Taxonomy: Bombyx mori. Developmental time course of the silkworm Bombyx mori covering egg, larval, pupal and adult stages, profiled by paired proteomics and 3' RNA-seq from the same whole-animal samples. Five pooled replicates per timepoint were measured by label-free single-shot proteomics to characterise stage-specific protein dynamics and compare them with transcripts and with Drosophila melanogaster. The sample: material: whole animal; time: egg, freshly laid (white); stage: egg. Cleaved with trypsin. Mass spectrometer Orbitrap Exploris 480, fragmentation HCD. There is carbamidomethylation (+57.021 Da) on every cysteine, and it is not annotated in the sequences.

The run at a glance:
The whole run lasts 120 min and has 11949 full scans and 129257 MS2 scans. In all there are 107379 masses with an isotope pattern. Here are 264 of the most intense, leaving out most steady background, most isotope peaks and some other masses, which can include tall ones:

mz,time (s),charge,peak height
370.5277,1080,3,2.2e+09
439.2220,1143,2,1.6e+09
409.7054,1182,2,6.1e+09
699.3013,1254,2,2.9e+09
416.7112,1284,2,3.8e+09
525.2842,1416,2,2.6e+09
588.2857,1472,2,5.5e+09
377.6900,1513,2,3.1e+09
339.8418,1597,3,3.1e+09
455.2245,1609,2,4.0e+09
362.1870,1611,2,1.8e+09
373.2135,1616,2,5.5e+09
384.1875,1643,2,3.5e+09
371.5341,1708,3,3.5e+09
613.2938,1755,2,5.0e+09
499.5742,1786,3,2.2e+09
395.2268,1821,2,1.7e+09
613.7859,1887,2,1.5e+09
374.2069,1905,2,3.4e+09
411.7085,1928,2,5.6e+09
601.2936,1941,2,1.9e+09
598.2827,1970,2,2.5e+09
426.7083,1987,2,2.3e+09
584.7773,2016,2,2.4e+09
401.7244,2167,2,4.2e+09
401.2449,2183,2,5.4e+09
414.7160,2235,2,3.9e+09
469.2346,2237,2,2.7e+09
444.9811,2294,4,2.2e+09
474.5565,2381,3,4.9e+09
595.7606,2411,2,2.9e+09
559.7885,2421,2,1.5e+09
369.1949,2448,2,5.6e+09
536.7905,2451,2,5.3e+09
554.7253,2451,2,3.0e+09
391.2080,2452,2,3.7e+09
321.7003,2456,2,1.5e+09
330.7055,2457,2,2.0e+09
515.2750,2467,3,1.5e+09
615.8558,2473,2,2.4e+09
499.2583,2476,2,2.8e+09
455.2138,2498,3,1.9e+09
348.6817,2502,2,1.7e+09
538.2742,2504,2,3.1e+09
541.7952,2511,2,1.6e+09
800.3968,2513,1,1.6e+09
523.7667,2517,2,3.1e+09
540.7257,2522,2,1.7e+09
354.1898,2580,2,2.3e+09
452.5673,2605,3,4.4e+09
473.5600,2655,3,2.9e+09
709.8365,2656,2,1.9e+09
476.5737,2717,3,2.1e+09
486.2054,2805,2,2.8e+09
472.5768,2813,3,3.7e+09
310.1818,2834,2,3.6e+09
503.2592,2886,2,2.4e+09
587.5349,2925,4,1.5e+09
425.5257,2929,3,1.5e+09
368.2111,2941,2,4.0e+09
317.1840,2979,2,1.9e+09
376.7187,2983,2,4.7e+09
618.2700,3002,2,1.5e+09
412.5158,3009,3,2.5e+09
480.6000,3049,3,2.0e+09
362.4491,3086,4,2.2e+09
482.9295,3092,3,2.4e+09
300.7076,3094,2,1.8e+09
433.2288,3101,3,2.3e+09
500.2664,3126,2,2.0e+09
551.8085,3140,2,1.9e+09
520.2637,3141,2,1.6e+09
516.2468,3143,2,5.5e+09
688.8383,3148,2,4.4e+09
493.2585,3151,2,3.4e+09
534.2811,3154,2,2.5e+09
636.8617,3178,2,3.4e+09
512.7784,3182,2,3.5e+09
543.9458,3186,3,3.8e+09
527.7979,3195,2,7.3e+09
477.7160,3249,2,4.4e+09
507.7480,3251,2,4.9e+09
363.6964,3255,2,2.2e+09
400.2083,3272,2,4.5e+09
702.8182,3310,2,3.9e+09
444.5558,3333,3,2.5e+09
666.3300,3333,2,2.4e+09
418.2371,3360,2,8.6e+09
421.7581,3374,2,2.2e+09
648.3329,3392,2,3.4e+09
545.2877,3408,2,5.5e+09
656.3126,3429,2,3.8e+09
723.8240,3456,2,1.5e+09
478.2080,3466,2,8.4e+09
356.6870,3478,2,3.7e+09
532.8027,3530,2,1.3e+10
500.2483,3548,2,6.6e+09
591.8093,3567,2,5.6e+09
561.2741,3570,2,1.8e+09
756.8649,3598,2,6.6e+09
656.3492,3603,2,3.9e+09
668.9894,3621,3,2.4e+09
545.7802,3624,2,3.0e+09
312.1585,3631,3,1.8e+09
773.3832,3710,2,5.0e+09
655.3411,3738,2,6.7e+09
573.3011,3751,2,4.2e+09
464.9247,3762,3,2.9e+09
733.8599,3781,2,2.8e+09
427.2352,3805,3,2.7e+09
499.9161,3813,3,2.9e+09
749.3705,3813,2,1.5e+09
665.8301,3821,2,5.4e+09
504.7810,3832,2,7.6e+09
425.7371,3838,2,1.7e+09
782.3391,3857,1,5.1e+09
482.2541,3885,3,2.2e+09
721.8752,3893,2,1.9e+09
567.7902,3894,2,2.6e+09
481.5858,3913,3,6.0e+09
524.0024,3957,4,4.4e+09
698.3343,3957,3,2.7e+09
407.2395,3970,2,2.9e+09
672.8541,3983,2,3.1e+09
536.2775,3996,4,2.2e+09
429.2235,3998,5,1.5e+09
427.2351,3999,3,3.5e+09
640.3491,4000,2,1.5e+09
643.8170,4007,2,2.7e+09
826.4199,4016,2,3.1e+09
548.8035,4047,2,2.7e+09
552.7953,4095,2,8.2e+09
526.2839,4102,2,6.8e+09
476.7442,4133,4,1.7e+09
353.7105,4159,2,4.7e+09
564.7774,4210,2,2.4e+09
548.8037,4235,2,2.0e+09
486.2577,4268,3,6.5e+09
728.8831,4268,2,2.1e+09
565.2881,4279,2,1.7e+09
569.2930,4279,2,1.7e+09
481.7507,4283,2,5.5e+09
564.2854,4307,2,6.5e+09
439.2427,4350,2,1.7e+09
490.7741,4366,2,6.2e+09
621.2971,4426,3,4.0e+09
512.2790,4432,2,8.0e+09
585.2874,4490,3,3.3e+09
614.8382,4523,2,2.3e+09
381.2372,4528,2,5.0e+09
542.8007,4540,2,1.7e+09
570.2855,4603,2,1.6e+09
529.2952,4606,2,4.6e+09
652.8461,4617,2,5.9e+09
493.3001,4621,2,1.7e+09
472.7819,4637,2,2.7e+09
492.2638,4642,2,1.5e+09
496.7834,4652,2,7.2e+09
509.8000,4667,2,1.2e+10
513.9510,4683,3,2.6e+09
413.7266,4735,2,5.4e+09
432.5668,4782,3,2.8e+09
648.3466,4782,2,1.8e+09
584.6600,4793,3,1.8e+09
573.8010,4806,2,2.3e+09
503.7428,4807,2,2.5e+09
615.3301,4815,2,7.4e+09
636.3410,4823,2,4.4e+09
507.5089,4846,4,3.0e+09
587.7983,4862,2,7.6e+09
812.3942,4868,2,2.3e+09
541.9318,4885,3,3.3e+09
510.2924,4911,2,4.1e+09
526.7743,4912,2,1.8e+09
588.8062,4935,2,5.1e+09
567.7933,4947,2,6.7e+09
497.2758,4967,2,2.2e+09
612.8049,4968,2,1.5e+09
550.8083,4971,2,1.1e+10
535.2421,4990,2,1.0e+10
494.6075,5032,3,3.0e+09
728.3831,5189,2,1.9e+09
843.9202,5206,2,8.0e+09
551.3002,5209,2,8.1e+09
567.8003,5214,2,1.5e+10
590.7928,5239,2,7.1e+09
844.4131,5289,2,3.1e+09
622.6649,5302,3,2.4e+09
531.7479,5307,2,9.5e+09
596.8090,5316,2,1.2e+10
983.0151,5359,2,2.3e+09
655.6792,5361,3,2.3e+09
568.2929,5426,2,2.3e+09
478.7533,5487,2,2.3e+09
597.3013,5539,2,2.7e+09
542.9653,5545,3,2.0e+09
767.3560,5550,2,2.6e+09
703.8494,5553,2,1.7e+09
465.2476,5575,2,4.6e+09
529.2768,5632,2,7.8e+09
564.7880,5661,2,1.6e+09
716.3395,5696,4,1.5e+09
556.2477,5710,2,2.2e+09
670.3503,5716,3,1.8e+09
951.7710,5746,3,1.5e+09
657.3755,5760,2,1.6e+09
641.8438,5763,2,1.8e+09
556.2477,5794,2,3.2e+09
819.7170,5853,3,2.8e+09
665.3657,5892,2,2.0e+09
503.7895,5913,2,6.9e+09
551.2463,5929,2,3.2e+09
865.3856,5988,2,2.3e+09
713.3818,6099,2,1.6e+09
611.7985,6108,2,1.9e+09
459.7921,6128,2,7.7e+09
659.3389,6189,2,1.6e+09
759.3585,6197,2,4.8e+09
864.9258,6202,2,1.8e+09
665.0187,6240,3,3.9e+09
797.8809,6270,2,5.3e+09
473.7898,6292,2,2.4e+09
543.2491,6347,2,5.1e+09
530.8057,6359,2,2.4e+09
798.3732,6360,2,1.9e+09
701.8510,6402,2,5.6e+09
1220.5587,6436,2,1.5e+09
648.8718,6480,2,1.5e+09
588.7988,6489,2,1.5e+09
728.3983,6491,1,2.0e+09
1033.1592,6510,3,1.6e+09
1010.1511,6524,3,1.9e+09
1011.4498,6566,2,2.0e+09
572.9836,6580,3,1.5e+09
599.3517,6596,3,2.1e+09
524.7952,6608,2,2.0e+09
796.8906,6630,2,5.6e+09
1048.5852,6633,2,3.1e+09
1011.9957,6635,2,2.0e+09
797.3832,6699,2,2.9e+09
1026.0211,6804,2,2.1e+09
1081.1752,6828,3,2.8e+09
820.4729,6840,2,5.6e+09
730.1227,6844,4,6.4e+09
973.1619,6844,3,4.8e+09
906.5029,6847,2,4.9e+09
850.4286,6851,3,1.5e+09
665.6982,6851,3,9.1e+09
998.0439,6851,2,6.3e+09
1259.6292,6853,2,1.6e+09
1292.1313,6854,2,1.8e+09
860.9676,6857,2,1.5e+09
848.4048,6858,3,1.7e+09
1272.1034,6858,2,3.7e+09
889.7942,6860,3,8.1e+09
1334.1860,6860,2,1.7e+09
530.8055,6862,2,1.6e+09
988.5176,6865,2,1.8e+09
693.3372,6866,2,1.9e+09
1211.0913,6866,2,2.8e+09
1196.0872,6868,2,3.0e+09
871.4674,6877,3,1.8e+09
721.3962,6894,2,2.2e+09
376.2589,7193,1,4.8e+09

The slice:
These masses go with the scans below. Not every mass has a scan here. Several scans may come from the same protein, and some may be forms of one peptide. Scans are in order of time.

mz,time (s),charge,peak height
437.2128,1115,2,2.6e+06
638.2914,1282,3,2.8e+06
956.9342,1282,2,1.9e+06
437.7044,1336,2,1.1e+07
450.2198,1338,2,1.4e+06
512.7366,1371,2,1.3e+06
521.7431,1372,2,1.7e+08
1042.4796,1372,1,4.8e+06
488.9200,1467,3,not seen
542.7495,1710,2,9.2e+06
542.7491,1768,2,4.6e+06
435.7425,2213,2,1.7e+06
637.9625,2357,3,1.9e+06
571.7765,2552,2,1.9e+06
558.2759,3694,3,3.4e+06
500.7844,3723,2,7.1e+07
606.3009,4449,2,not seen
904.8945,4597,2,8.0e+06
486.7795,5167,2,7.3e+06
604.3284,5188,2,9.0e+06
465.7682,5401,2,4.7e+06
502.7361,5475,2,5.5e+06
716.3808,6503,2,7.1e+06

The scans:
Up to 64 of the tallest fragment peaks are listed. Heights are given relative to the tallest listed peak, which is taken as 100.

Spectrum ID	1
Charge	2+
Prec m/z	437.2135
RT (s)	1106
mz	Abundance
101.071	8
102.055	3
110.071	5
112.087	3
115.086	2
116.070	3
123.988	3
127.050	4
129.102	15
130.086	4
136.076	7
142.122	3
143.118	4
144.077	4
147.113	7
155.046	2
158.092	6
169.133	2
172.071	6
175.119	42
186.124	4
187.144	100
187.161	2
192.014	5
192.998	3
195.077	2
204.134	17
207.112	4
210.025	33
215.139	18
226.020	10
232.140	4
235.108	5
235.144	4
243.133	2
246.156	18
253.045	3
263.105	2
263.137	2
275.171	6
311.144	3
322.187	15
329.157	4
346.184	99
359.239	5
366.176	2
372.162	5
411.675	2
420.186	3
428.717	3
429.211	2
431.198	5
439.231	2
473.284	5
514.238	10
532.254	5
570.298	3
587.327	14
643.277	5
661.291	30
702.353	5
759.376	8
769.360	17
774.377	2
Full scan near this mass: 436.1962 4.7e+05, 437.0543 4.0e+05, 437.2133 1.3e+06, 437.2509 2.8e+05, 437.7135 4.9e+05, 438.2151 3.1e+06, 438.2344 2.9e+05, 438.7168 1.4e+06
Top hit: NGDNNIAR, 99%
Peak assignments: y1 175.119, y2 246.156, y3 359.239, y4 473.284, y5 587.327, y6 702.353, y7 759.376, b2 172.071, y1-NH3 158.092, y5-NH3 570.298, b2-NH3 155.046, a2 144.077, immonium R-NH3 112.087

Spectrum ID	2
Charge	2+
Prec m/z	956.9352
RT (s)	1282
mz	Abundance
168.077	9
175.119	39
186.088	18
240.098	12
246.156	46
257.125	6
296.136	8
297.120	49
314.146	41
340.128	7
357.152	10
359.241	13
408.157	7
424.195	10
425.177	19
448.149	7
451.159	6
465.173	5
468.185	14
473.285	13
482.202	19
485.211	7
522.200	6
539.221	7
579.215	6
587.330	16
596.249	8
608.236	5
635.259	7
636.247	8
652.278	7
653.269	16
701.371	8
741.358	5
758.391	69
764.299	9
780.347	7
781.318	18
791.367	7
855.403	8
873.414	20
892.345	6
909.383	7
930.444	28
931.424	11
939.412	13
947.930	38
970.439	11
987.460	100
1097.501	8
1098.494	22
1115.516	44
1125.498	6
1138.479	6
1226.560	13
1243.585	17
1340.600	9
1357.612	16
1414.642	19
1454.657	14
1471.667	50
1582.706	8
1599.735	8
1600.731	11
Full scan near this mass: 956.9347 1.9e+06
Top hit: QGQQGGNQQGGN[Deamidated]GNNNIAR, 99%
Peak assignments: y1 175.119, y2 246.156, y3 359.241, y4 473.285, y5 587.330, y6 701.371, y7 758.391, y8 873.414, y9 930.444, y10 987.460, y11 1115.516, y12 1243.585, y13 1357.612, y14 1414.642, y15 1471.667, y16 1599.735, b2 186.088, b3 314.146, y7-NH3 741.358, y10-NH3 970.439, y11-NH3 1098.494, y12-NH3 1226.560, y13-NH3 1340.600, y16-NH3 1582.706, b2-H2O 168.077, b3-H2O 296.136, b3-NH3 297.120, b4-H2O 424.195, b4-NH3 425.177, b5-NH3 482.202, b6-NH3 539.221, b7-H2O 652.278, b7-NH3 653.269, b8-H2O 780.347, b8-NH3 781.318, b9-NH3 909.383, precursor-H2O²⁺ 947.930, int. QQ 257.125, int. QGGN 357.152, y16 M+1 1600.731

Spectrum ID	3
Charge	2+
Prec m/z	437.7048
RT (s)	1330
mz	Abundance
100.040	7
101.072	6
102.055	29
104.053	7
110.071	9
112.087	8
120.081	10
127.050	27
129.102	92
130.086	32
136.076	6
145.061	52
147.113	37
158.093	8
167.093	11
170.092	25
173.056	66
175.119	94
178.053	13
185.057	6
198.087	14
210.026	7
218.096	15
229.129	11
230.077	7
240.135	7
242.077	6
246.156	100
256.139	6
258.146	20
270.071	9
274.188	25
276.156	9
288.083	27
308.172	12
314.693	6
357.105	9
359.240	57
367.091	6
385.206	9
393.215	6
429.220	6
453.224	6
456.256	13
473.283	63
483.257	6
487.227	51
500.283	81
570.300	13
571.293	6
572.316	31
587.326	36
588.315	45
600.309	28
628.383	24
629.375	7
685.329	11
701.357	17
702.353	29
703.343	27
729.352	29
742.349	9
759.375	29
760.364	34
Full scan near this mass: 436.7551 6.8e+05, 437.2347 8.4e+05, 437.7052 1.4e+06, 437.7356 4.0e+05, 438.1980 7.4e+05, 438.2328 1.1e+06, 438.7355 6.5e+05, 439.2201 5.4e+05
Compared with scan 1, the neutral mass is about 0.98 Da heavier. Shared peaks include scan 1's y1, y2, y3, y4, y5, y6 and y7. Moved by the same mass: that scan's b2 to 173.056.
Top hit: N[Deamidated]GDNNIAR, 98%
Peak assignments: y1 175.119, y2 246.156, y3 359.240, y4 473.283, y5 587.326, y6 702.353, y7 759.375, b2 173.056, b3 288.083, y1-NH3 158.093, y2-NH3 229.129, y4-NH3 456.256, y5-NH3 570.300, y6-NH3 685.329, y7-NH3 742.349, b3-H2O 270.071, a2 145.061, int. DN 230.077, immonium R-NH3 112.087

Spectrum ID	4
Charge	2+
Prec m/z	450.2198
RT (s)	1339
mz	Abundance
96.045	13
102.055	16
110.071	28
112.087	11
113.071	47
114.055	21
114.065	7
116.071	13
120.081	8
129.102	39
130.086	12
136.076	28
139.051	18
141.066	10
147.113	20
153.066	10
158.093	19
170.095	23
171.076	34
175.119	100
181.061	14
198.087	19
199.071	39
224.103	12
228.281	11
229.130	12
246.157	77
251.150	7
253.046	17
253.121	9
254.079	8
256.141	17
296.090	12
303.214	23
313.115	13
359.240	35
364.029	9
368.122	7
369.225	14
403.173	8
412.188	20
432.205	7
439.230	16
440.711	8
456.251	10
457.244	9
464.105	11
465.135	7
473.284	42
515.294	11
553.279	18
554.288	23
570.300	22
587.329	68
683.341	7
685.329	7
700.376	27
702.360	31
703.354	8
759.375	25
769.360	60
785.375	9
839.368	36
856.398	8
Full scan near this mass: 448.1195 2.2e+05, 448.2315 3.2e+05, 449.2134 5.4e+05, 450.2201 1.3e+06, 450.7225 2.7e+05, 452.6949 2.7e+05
Against scan 1, this peptide measures about 26.01 Da heavier. The peaks in common include scan 1's y1, y2, y3, y4, y5, y6 and y7. Shifted by that mass: that scan's b2 to 198.087.
Top hit: [Delta:H(2)C(2)]-NGDNNIAR, 90%
Peak assignments: y1 175.119, y2 246.157, y3 359.240, y4 473.284, y5 587.329, y6 702.360, y7 759.375, b1 141.066, b2 198.087, b3 313.115, y1-NH3 158.093, y2-NH3 229.130, y5-NH3 570.300, y6-NH3 685.329, b2-NH3 181.061, b3-NH3 296.090, a1 113.071, a2 170.095, immonium R-NH3 112.087

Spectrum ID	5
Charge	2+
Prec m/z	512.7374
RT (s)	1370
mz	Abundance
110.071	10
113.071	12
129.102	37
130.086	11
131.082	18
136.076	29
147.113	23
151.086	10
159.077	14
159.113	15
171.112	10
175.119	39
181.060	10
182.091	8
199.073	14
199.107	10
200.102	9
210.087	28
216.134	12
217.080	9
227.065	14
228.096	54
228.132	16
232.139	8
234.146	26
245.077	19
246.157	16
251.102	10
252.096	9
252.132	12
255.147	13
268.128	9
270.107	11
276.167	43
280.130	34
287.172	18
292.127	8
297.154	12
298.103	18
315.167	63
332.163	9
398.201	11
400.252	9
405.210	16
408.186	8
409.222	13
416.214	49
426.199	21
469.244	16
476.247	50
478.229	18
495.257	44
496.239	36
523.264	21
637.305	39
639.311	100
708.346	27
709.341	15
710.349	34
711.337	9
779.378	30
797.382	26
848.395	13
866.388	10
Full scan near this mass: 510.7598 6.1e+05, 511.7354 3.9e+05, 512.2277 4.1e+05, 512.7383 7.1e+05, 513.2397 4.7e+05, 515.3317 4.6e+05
Top hit: ASS[Dehydrated]SAYAETR, 80% or ASSS[Dehydrated]AYAETR, 10%
Peak assignments (best match): y1 175.119, y2 276.167, y3 405.210, y4 476.247, y5 639.311, y6 710.349, y7 797.382, b2 159.077, b3 228.096, y8-H2O 848.395, b3-H2O 210.087, a2 131.082, a3 200.102, immonium Y 136.076

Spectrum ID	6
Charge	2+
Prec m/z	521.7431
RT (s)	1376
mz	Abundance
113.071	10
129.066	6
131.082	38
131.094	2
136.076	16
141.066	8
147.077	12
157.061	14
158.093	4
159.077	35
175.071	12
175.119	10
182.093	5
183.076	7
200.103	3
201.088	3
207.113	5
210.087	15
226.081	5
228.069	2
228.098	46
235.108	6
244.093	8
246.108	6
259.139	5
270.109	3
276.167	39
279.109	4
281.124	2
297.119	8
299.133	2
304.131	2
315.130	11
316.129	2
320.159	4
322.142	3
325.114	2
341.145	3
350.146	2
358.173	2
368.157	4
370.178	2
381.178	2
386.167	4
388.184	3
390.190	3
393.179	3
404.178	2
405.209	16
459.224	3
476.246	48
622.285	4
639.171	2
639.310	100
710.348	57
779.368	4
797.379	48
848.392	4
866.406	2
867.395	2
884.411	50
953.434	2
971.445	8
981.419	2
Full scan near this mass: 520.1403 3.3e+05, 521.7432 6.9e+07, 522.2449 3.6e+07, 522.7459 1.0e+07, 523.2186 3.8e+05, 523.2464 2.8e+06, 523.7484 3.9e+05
Top hit: ASSSAYAETR, 99%
Peak assignments: y1 175.119, y2 276.167, y3 405.209, y4 476.246, y5 639.310, y5²⁺ 320.159, y6 710.348, y7 797.379, y8 884.411, y9 971.445, b2 159.077, b3 246.108, b5 404.178, y1-NH3 158.093, y2-NH3 259.139, y3-NH3 388.184, y4-NH3 459.224, y5-NH3 622.285, y7-H2O 779.368, y7-H2O²⁺ 390.190, y8-H2O 866.406, y9-H2O 953.434, b2-H2O 141.066, b3-H2O 228.098, b4-H2O 315.130, b5-H2O 386.167, a2 131.082, int. SS-CO 147.077, int. SS-H2O 157.061, int. SS 175.071, int. AE-H2O 183.076, int. AE 201.088, int. AY-CO 207.113, int. AY 235.108, int. SAY-H2O 304.131, int. SAY 322.142, int. SAYA 393.179, immonium Y 136.076

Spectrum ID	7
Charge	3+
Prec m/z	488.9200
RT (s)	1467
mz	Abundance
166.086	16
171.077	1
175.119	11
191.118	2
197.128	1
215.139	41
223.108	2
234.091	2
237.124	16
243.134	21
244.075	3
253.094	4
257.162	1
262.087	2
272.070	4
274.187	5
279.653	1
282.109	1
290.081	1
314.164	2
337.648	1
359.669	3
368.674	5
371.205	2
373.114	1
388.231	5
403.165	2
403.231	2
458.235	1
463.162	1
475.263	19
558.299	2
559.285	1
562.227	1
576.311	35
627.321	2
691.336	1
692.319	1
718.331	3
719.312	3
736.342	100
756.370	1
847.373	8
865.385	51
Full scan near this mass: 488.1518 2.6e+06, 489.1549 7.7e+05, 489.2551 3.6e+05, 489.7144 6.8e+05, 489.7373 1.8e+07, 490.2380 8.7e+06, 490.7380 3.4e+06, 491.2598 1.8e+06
Top hit: YLREEENKEVR, 90%
Peak assignments: y1 175.119, y2 274.187, y3 403.231, b5 691.336, y2-NH3 257.162

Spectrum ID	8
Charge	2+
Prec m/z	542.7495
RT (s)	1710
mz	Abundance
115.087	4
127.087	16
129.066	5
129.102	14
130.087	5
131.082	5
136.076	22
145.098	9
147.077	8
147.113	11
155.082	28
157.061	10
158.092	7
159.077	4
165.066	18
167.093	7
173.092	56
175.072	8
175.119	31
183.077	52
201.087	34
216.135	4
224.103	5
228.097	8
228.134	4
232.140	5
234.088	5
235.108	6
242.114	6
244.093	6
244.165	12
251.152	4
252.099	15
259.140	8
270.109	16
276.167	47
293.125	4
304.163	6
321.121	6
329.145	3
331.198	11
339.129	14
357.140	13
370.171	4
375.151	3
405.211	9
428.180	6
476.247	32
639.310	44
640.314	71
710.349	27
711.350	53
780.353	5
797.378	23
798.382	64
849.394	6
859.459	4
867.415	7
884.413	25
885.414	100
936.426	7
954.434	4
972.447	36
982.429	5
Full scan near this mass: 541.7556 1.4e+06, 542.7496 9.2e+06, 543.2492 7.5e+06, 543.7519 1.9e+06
Against scan 6, the neutral mass is about 42.01 Da heavier. Recurring here: scan 6's y1, y2, y3, y4, y5, y6, y7 and y8. Moved by the same mass: scan 6's b2 to 201.087.
Top hit: [Acetyl]-ASSSAYAETR, 90%
Peak assignments: y1 175.119, y2 276.167, y3 405.211, y4 476.247, y5 639.310, y6 710.349, y7 797.378, y8 884.413, b2 201.087, b4 375.151, y1-NH3 158.092, y2-NH3 259.140, y7-NH3 780.353, b2-H2O 183.077, b3-H2O 270.109, b4-H2O 357.140, b5-H2O 428.180, a2 173.092, int. SA-CO 131.082, int. SS-CO 147.077, int. SS-H2O 157.061, int. SA 159.077, int. SS 175.072, int. AY 235.108, immonium Y 136.076

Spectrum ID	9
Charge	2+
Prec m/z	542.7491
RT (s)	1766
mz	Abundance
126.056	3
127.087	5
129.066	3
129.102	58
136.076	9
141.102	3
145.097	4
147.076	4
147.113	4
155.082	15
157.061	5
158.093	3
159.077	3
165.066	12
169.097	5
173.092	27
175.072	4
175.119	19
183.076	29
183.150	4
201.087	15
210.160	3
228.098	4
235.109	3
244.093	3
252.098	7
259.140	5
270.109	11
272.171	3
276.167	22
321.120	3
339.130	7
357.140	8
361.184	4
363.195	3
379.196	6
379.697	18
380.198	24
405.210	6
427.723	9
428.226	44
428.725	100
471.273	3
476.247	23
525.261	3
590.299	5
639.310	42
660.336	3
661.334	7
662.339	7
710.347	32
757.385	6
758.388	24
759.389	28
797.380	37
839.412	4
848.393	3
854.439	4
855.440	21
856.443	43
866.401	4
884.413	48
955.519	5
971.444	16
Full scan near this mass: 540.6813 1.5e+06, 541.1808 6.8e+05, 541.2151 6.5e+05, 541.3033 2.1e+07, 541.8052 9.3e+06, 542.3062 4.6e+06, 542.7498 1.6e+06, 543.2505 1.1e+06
Same precursor as scan 8. Shared peaks include that scan's y1, y2, y3, y4, y5, y6, y7 and y8.
Top hit: [Acetyl]-ASSSAYAETR, 80% or something unlisted, 20%
Peak assignments: y1 175.119, y2 276.167, y3 405.210, y4 476.247, y5 639.310, y6 710.347, y7 797.380, y8 884.413, y9 971.444, b2 201.087, y1-NH3 158.093, y2-NH3 259.140, y8-H2O 866.401, b2-H2O 183.076, b3-H2O 270.109, b4-H2O 357.140, a2 173.092, immonium Y 136.076

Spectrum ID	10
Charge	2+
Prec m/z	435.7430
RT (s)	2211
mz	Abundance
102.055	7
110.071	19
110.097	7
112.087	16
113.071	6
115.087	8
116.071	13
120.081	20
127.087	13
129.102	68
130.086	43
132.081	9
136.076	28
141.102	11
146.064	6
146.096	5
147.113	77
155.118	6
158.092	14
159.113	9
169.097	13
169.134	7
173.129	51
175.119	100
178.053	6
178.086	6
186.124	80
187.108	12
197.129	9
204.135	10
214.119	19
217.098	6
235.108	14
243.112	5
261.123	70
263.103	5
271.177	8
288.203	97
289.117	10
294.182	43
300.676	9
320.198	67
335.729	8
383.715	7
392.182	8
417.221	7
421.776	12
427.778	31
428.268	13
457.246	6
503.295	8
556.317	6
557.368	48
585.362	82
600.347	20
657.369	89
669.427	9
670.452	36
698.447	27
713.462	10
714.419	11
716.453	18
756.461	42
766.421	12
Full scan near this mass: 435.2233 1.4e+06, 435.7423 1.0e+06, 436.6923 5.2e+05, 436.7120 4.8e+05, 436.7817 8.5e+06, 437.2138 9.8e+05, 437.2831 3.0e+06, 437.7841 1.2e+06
Top hit: NVGPSGAIR, 80% or something unlisted, 20%
Peak assignments: y1 175.119, y2 288.203, y5 503.295, y6 600.347, y6²⁺ 300.676, y7 657.369, b2 214.119, y1-NH3 158.092, y2-NH3 271.177, a2 186.124, immonium R-NH3 112.087

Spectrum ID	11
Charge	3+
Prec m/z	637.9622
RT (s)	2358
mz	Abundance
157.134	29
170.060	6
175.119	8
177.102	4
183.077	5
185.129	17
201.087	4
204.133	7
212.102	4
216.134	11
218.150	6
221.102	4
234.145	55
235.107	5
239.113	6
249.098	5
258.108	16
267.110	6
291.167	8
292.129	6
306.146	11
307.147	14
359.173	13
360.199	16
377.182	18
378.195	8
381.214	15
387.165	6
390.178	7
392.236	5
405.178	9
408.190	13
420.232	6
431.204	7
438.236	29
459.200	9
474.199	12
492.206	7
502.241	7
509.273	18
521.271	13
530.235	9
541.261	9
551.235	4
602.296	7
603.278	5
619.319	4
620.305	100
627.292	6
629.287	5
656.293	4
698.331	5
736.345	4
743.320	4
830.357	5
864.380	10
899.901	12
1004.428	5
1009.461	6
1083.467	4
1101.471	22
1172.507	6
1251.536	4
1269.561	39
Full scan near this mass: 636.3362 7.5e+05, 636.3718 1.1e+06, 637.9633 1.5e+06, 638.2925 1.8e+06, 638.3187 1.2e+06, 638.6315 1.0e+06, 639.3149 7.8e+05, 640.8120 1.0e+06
Top hit: IAGYTHPAPSSSSDYSSGK, 99%
Peak assignments: y2 204.133, y3 291.167, y4 378.195, y5 541.261, y6 656.293, y7 743.320, y8 830.357, y9²⁺ 459.200, y10 1004.428, y11 1101.471, y11²⁺ 551.235, y12 1172.507, y13 1269.561, y17²⁺ 864.380, y18²⁺ 899.901, b2 185.129, y11-H2O 1083.467, y13-H2O 1251.536, a2 157.134, int. AGY 292.129

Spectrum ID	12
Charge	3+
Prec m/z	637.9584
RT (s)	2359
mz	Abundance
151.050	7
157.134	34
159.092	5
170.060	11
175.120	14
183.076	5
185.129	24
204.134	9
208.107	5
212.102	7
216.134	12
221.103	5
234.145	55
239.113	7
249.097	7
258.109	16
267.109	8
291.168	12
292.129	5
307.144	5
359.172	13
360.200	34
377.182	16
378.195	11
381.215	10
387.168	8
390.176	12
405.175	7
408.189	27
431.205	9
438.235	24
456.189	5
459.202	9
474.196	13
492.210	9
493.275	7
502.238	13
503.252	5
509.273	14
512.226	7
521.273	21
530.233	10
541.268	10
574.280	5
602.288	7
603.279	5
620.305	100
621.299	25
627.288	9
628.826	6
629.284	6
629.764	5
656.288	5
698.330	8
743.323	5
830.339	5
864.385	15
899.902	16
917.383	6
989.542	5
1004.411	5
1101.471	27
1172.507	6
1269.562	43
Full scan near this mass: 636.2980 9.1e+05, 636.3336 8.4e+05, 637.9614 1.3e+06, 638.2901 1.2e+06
The same precursor as scan 11 and at about the same time. The peaks in common include that scan's y8, y9²⁺, y10, y11, y12, y13, y17²⁺ and y18²⁺.
Top hit: IAGYTHPAPSSSSDYSSGK, 90%
Peak assignments: y2 204.134, y3 291.168, y4 378.195, y5 541.268, y6 656.288, y7 743.323, y8 830.339, y9 917.383, y9²⁺ 459.202, y10 1004.411, y11 1101.471, y12 1172.507, y13 1269.562, y17²⁺ 864.385, y18²⁺ 899.902, b2 185.129, a2 157.134, int. AGY 292.129

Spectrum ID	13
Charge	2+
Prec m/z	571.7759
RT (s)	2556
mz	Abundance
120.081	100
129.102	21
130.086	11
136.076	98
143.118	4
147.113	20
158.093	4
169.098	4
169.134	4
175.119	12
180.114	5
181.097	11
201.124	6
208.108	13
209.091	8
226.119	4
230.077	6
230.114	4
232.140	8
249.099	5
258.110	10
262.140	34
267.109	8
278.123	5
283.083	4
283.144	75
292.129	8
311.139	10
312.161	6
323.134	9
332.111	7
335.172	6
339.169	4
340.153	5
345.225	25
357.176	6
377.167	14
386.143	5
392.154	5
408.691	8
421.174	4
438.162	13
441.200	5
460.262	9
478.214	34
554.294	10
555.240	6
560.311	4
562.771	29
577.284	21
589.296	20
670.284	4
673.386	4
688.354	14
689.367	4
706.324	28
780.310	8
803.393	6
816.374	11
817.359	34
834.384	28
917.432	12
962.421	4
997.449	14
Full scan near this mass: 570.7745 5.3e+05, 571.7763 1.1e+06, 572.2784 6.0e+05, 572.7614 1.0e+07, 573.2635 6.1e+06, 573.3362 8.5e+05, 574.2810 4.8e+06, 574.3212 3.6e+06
Top hit: QPNDVEDIGR, 99%
Peak assignments: y1 175.119, y2 232.140, y3 345.225, y5 589.296, y7 803.393, y8 917.432, b2 226.119, y1-NH3 158.093, b2-H2O 208.108, b2-NH3 209.091, b3-NH3 323.134, b4-NH3 438.162, b7-H2O 780.310, precursor-H2O²⁺ 562.771, int. PNDVE 555.240
Probable co-eluting peptide: FYQEVTDDK (2+), giving y1 147.113, y2 262.140, b2 311.139, y3 377.167, y4 478.214, y5 577.284, y6 706.324, y7 834.384, y8 997.449

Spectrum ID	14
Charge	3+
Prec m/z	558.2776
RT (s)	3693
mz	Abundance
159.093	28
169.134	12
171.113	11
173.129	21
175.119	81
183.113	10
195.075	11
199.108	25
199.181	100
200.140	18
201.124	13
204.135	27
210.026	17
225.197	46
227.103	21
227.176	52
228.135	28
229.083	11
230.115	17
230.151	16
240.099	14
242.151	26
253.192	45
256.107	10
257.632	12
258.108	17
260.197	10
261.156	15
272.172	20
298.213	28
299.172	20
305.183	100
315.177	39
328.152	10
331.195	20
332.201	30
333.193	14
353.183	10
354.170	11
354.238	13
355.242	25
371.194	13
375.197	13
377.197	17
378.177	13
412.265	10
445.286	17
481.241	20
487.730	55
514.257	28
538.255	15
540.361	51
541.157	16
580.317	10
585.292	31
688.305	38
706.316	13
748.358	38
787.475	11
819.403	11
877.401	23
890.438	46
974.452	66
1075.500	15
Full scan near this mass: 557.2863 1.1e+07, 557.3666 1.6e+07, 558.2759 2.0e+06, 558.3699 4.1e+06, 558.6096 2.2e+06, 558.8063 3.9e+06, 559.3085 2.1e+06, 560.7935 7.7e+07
Top hit: QELQVTPEYAHMAR, 99%
Peak assignments: y1 175.119, y3 377.197, y4 514.257, y4²⁺ 257.632, y5 585.292, y6 748.358, y7 877.401, y8 974.452, y8²⁺ 487.730, y9 1075.500, y9²⁺ 538.255, b2 258.108, b3 371.194, b2-H2O 240.099, b3-H2O 353.183, b3-NH3 354.170, b4-H2O 481.241, a2 230.115, int. TPE 328.152

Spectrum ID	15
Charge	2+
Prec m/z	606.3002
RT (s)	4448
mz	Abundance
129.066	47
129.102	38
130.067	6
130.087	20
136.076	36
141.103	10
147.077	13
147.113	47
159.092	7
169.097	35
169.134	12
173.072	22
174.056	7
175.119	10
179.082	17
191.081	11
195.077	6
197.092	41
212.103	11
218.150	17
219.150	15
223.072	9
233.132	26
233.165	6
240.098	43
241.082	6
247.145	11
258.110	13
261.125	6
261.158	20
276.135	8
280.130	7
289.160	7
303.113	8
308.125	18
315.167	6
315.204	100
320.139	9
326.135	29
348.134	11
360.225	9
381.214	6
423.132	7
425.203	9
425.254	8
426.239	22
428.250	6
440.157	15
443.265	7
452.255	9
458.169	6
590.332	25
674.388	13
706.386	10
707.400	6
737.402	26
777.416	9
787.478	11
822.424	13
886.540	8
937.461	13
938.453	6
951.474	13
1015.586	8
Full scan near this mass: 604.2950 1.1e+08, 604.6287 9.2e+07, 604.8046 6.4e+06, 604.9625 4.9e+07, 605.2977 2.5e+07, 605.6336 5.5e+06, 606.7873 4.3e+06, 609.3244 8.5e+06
Top hit: M[Oxidation]IEDAAIASFK, 90%
Peak assignments: y1 147.113, y3 381.214, y4 452.255, y7 707.400, y8 822.424, y9 951.474, b2 261.125, y1-H2O 129.102, y1-NH3 130.087, a2 233.132

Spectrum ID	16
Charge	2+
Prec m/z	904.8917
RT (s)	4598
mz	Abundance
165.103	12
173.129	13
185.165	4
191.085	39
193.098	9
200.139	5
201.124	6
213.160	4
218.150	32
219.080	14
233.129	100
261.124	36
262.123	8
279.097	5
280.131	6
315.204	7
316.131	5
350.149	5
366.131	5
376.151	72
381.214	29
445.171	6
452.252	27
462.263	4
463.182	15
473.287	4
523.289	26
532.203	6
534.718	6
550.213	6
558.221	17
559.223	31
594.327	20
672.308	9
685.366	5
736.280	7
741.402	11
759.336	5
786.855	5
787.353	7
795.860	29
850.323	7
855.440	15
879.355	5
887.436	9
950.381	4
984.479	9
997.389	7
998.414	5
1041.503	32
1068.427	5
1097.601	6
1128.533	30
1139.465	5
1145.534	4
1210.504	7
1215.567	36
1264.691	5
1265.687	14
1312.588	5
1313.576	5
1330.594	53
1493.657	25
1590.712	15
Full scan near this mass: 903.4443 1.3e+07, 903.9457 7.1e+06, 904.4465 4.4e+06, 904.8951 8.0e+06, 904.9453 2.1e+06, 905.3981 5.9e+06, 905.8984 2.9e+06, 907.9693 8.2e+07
Top hit: SMPYDSSGENFAAAYAK, 99%
Peak assignments: y2 218.150, y3 381.214, y4 452.252, y5 523.289, y6 594.327, y7 741.402, y8 855.440, y9 984.479, y10 1041.503, y11 1128.533, y12 1215.567, y13 1330.594, y14 1493.657, y15 1590.712, y15²⁺ 795.860, b2 219.080, b3 316.131, y2-H2O 200.139, y2-NH3 201.124, y13-H2O 1312.588, y13-NH3 1313.576, y15-H2O²⁺ 786.855, y15-NH3²⁺ 787.353, a2 191.085, int. PY-CO 233.129, int. PY 261.124, int. YD 279.097, int. YDS 366.131, int. PYD 376.151, int. PYDS 463.182, int. PYDSS 550.213

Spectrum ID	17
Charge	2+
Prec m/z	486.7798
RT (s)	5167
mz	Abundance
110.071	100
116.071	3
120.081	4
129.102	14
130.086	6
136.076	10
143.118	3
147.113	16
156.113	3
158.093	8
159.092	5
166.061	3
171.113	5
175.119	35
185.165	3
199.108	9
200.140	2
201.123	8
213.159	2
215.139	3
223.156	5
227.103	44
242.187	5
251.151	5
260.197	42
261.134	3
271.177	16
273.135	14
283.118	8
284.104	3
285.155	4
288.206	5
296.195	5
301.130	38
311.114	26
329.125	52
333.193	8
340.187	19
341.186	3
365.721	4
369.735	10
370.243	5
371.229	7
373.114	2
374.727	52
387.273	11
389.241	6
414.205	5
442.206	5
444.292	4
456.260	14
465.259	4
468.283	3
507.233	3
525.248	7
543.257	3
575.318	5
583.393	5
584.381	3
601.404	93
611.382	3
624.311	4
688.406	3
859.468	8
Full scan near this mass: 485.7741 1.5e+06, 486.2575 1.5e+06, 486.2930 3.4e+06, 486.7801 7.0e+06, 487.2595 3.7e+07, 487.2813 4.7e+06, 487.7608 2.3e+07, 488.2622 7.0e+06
Top hit: LGNIELWK, 90%
Peak assignments: y1 147.113, y2 333.193, y4 575.318, y5 688.406, y7 859.468, b2 171.113, b3 285.155, y1-H2O 129.102, y1-NH3 130.086, a2 143.118, immonium W 159.092

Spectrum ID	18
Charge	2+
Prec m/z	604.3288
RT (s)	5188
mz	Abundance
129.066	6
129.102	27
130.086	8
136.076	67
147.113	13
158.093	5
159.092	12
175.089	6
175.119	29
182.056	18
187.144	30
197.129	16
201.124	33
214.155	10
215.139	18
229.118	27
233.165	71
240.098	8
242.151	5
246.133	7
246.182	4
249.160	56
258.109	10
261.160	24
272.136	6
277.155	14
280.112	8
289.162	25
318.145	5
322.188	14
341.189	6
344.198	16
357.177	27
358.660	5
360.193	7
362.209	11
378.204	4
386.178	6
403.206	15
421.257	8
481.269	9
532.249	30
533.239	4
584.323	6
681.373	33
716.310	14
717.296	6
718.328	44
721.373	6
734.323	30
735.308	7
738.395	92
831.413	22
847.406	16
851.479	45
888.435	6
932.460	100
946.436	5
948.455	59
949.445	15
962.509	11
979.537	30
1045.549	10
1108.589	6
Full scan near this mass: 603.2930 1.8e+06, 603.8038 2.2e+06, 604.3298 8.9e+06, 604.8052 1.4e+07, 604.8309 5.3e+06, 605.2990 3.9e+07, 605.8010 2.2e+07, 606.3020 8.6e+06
Top hit: VEQLGPYVFR, 99%
Peak assignments: y1 175.119, y2 322.188, y3 421.257, y4 584.323, y5 681.373, y5²⁺ 341.189, y6 738.395, y7 851.479, y8 979.537, y9 1108.589, b2 229.118, b3 357.177, y1-NH3 158.093, y6-NH3 721.373, y8-NH3 962.509, a2 201.124, int. GPY 318.145, int. PYV 360.193, immonium Y 136.076

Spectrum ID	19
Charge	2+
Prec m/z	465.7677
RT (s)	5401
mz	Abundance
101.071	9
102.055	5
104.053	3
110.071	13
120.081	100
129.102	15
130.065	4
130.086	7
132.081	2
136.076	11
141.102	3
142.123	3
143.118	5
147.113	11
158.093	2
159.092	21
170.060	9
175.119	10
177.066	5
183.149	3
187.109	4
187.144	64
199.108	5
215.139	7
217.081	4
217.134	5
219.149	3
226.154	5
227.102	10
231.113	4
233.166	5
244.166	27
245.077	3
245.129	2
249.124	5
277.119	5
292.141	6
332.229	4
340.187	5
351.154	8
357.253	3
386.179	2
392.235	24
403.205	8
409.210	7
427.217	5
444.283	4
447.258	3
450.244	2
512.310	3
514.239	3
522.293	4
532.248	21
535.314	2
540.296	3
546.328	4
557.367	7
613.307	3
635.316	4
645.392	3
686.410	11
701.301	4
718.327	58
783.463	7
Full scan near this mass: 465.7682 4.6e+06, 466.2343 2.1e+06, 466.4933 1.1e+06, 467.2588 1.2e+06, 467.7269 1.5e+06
Top hit: FPELSLPK, 99%
Peak assignments: y1 147.113, y2 244.166, y3 357.253, y4 444.283, y5 557.367, y6 686.410, y7 783.463, y7²⁺ 392.235, b2 245.129, y1-H2O 129.102, y1-NH3 130.086, y2-H2O 226.154, a2 217.134, int. PEL 340.187, int. PELS 427.217, immonium E 102.055, immonium F 120.081

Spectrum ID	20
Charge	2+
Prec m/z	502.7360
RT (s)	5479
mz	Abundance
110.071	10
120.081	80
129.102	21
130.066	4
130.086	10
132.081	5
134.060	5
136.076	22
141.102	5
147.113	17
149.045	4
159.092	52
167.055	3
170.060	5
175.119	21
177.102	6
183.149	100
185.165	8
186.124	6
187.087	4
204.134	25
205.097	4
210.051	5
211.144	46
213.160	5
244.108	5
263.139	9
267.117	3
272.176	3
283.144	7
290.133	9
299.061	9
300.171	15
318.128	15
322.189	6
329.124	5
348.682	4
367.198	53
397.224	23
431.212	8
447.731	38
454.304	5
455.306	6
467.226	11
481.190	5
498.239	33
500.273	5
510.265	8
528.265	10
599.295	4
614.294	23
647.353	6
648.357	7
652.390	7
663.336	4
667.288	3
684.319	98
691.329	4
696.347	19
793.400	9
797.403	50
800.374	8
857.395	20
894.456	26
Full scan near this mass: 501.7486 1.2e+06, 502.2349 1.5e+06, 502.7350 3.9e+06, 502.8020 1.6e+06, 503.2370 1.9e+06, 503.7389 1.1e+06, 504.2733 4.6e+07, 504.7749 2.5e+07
Top hit: FGWFYER, 99%
Peak assignments: y1 175.119, y3 467.226, y4 614.294, y5 800.374, y6 857.395, b2 205.097, b2-H2O 187.087, a2 177.102, immonium F 120.081, immonium Y 136.076, immonium W 159.092

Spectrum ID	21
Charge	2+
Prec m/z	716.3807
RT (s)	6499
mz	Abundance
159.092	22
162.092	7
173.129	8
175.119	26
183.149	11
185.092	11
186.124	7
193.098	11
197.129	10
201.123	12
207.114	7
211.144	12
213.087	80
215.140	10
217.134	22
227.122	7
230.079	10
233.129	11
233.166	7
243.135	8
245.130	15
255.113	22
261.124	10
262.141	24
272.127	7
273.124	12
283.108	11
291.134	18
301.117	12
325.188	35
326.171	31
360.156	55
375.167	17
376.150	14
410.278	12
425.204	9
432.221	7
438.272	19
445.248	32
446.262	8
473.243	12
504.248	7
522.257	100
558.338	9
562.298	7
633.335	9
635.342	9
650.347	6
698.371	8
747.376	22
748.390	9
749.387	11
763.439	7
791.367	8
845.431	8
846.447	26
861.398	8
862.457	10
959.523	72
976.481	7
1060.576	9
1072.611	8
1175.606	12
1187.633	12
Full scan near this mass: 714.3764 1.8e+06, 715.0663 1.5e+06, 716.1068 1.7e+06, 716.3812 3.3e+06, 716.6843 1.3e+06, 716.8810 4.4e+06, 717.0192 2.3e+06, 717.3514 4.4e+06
Top hit: FPDLPLNIPYDK, 99%
Peak assignments: y2 262.141, y3 425.204, y4 522.257, y5 635.342, y6 749.387, y8 959.523, y9 1072.611, y10 1187.633, b2 245.130, b3 360.156, b4 473.243, y4-H2O 504.248, b2-H2O 227.122, a2 217.134, a4 445.248, int. PLN 325.188, int. PDL 326.171, int. PYD 376.150, int. LPLN 438.272

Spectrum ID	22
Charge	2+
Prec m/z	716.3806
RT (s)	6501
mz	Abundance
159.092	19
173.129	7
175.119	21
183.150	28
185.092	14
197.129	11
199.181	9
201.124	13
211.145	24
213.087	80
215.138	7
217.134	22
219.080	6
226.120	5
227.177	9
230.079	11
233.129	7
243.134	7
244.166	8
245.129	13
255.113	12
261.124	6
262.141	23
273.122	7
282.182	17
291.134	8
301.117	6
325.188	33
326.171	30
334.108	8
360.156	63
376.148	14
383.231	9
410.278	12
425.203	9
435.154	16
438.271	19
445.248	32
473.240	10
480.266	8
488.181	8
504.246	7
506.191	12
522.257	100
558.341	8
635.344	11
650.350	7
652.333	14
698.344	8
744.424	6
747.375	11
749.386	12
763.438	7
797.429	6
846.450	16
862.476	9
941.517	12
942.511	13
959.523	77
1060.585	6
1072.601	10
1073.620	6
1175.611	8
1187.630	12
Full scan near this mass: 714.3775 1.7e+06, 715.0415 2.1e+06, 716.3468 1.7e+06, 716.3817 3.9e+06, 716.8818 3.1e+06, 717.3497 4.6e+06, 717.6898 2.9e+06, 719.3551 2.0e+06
Same precursor as scan 21 and at about the same time. The peaks in common include that scan's y2, y3, y4, y5, y6, y8, y9 and y10.
Top hit: FPDLPLNIPYDK, 99%
Peak assignments: y2 262.141, y3 425.203, y4 522.257, y5 635.344, y6 749.386, y7 862.476, y8 959.523, y8²⁺ 480.266, y9 1072.601, y10 1187.630, b2 245.129, b3 360.156, b4 473.240, b7 797.429, y4-H2O 504.246, y8-H2O 941.517, a2 217.134, a4 445.248, int. PLN 325.188, int. PDL 326.171, int. PYD 376.148, int. LPLN 438.271, int. PDLPLN 650.350

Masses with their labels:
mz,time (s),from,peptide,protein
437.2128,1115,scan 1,NGDNNIAR,Cuticle protein (A0A8R2R2C0)
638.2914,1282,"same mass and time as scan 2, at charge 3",QGQQGGNQQGGN[Deamidated]GNNNIAR,Cuticle protein (A0A8R2R2C0)
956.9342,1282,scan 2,QGQQGGNQQGGN[Deamidated]GNNNIAR,Cuticle protein (A0A8R2R2C0)
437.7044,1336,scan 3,N[Deamidated]GDNNIAR,Cuticle protein (A0A8R2R2C0)
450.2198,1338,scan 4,[Delta:H(2)C(2)]-NGDNNIAR,Cuticle protein (A0A8R2R2C0)
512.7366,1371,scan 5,ASS[Dehydrated]SAYAETR (site uncertain),Cuticle protein (A0A8R2R2C0)
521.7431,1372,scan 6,ASSSAYAETR,Cuticle protein (A0A8R2R2C0)
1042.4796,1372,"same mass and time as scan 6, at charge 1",ASSSAYAETR,Cuticle protein (A0A8R2R2C0)
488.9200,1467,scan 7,YLREEENKEVR,MICOS complex subunit (A0A8R2AKI0)
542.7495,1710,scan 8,[Acetyl]-ASSSAYAETR,Cuticle protein (A0A8R2R2C0)
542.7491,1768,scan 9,[Acetyl]-ASSSAYAETR (uncertain),"Cuticle protein (A0A8R2R2C0), if the peptide is right"
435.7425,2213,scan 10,NVGPSGAIR (uncertain),"Protein YIF1 (A0A8R2C5R8), if the peptide is right"
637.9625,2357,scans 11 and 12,IAGYTHPAPSSSSDYSSGK,"Elongation factor Ts, mitochondrial (A0A8R2R7K2)"
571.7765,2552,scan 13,QPNDVEDIGR,"Elongation factor Ts, mitochondrial (A0A8R2R7K2)"
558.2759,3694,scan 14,QELQVTPEYAHMAR,Cameo1
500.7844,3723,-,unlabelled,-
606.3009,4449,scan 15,M[Oxidation]IEDAAIASFK,"Elongation factor Ts, mitochondrial (A0A8R2R7K2)"
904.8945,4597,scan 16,SMPYDSSGENFAAAYAK,Cuticle protein (A0A8R2R2C0)
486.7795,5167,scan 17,LGNIELWK,Cameo1
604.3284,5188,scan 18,VEQLGPYVFR,Cameo1
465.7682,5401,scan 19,FPELSLPK,MICOS complex subunit (A0A8R2AKI0)
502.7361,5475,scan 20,FGWFYER,Cameo1
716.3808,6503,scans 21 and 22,FPDLPLNIPYDK,Cameo1

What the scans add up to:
- Scans 1, 2, 3, 4, 5, 6, 8 and 16: 4 peptides of Cuticle protein (A0A8R2R2C0). These scans cover residues 154-172, 188-197, 232-248 and 269-276 of its 359 residues. Scan 9 may belong here too.
- Scans 7 and 19: 2 peptides of MICOS complex subunit (A0A8R2AKI0). These scans cover residues 116-126 and 205-212 of its 250 residues.
- Scans 11, 12, 13 and 15: 3 peptides of Elongation factor Ts, mitochondrial (732893, A0A8R2R7K2). These scans cover residues 120-130, 195-213 and 222-231 of its 318 residues.
- Scans 14, 17, 18, 20, 21 and 22: 5 peptides of Cameo1 (Cameo1, D2KXB2). These scans cover residues 87-96, 196-214, 236-243 and 427-440 of its 495 residues.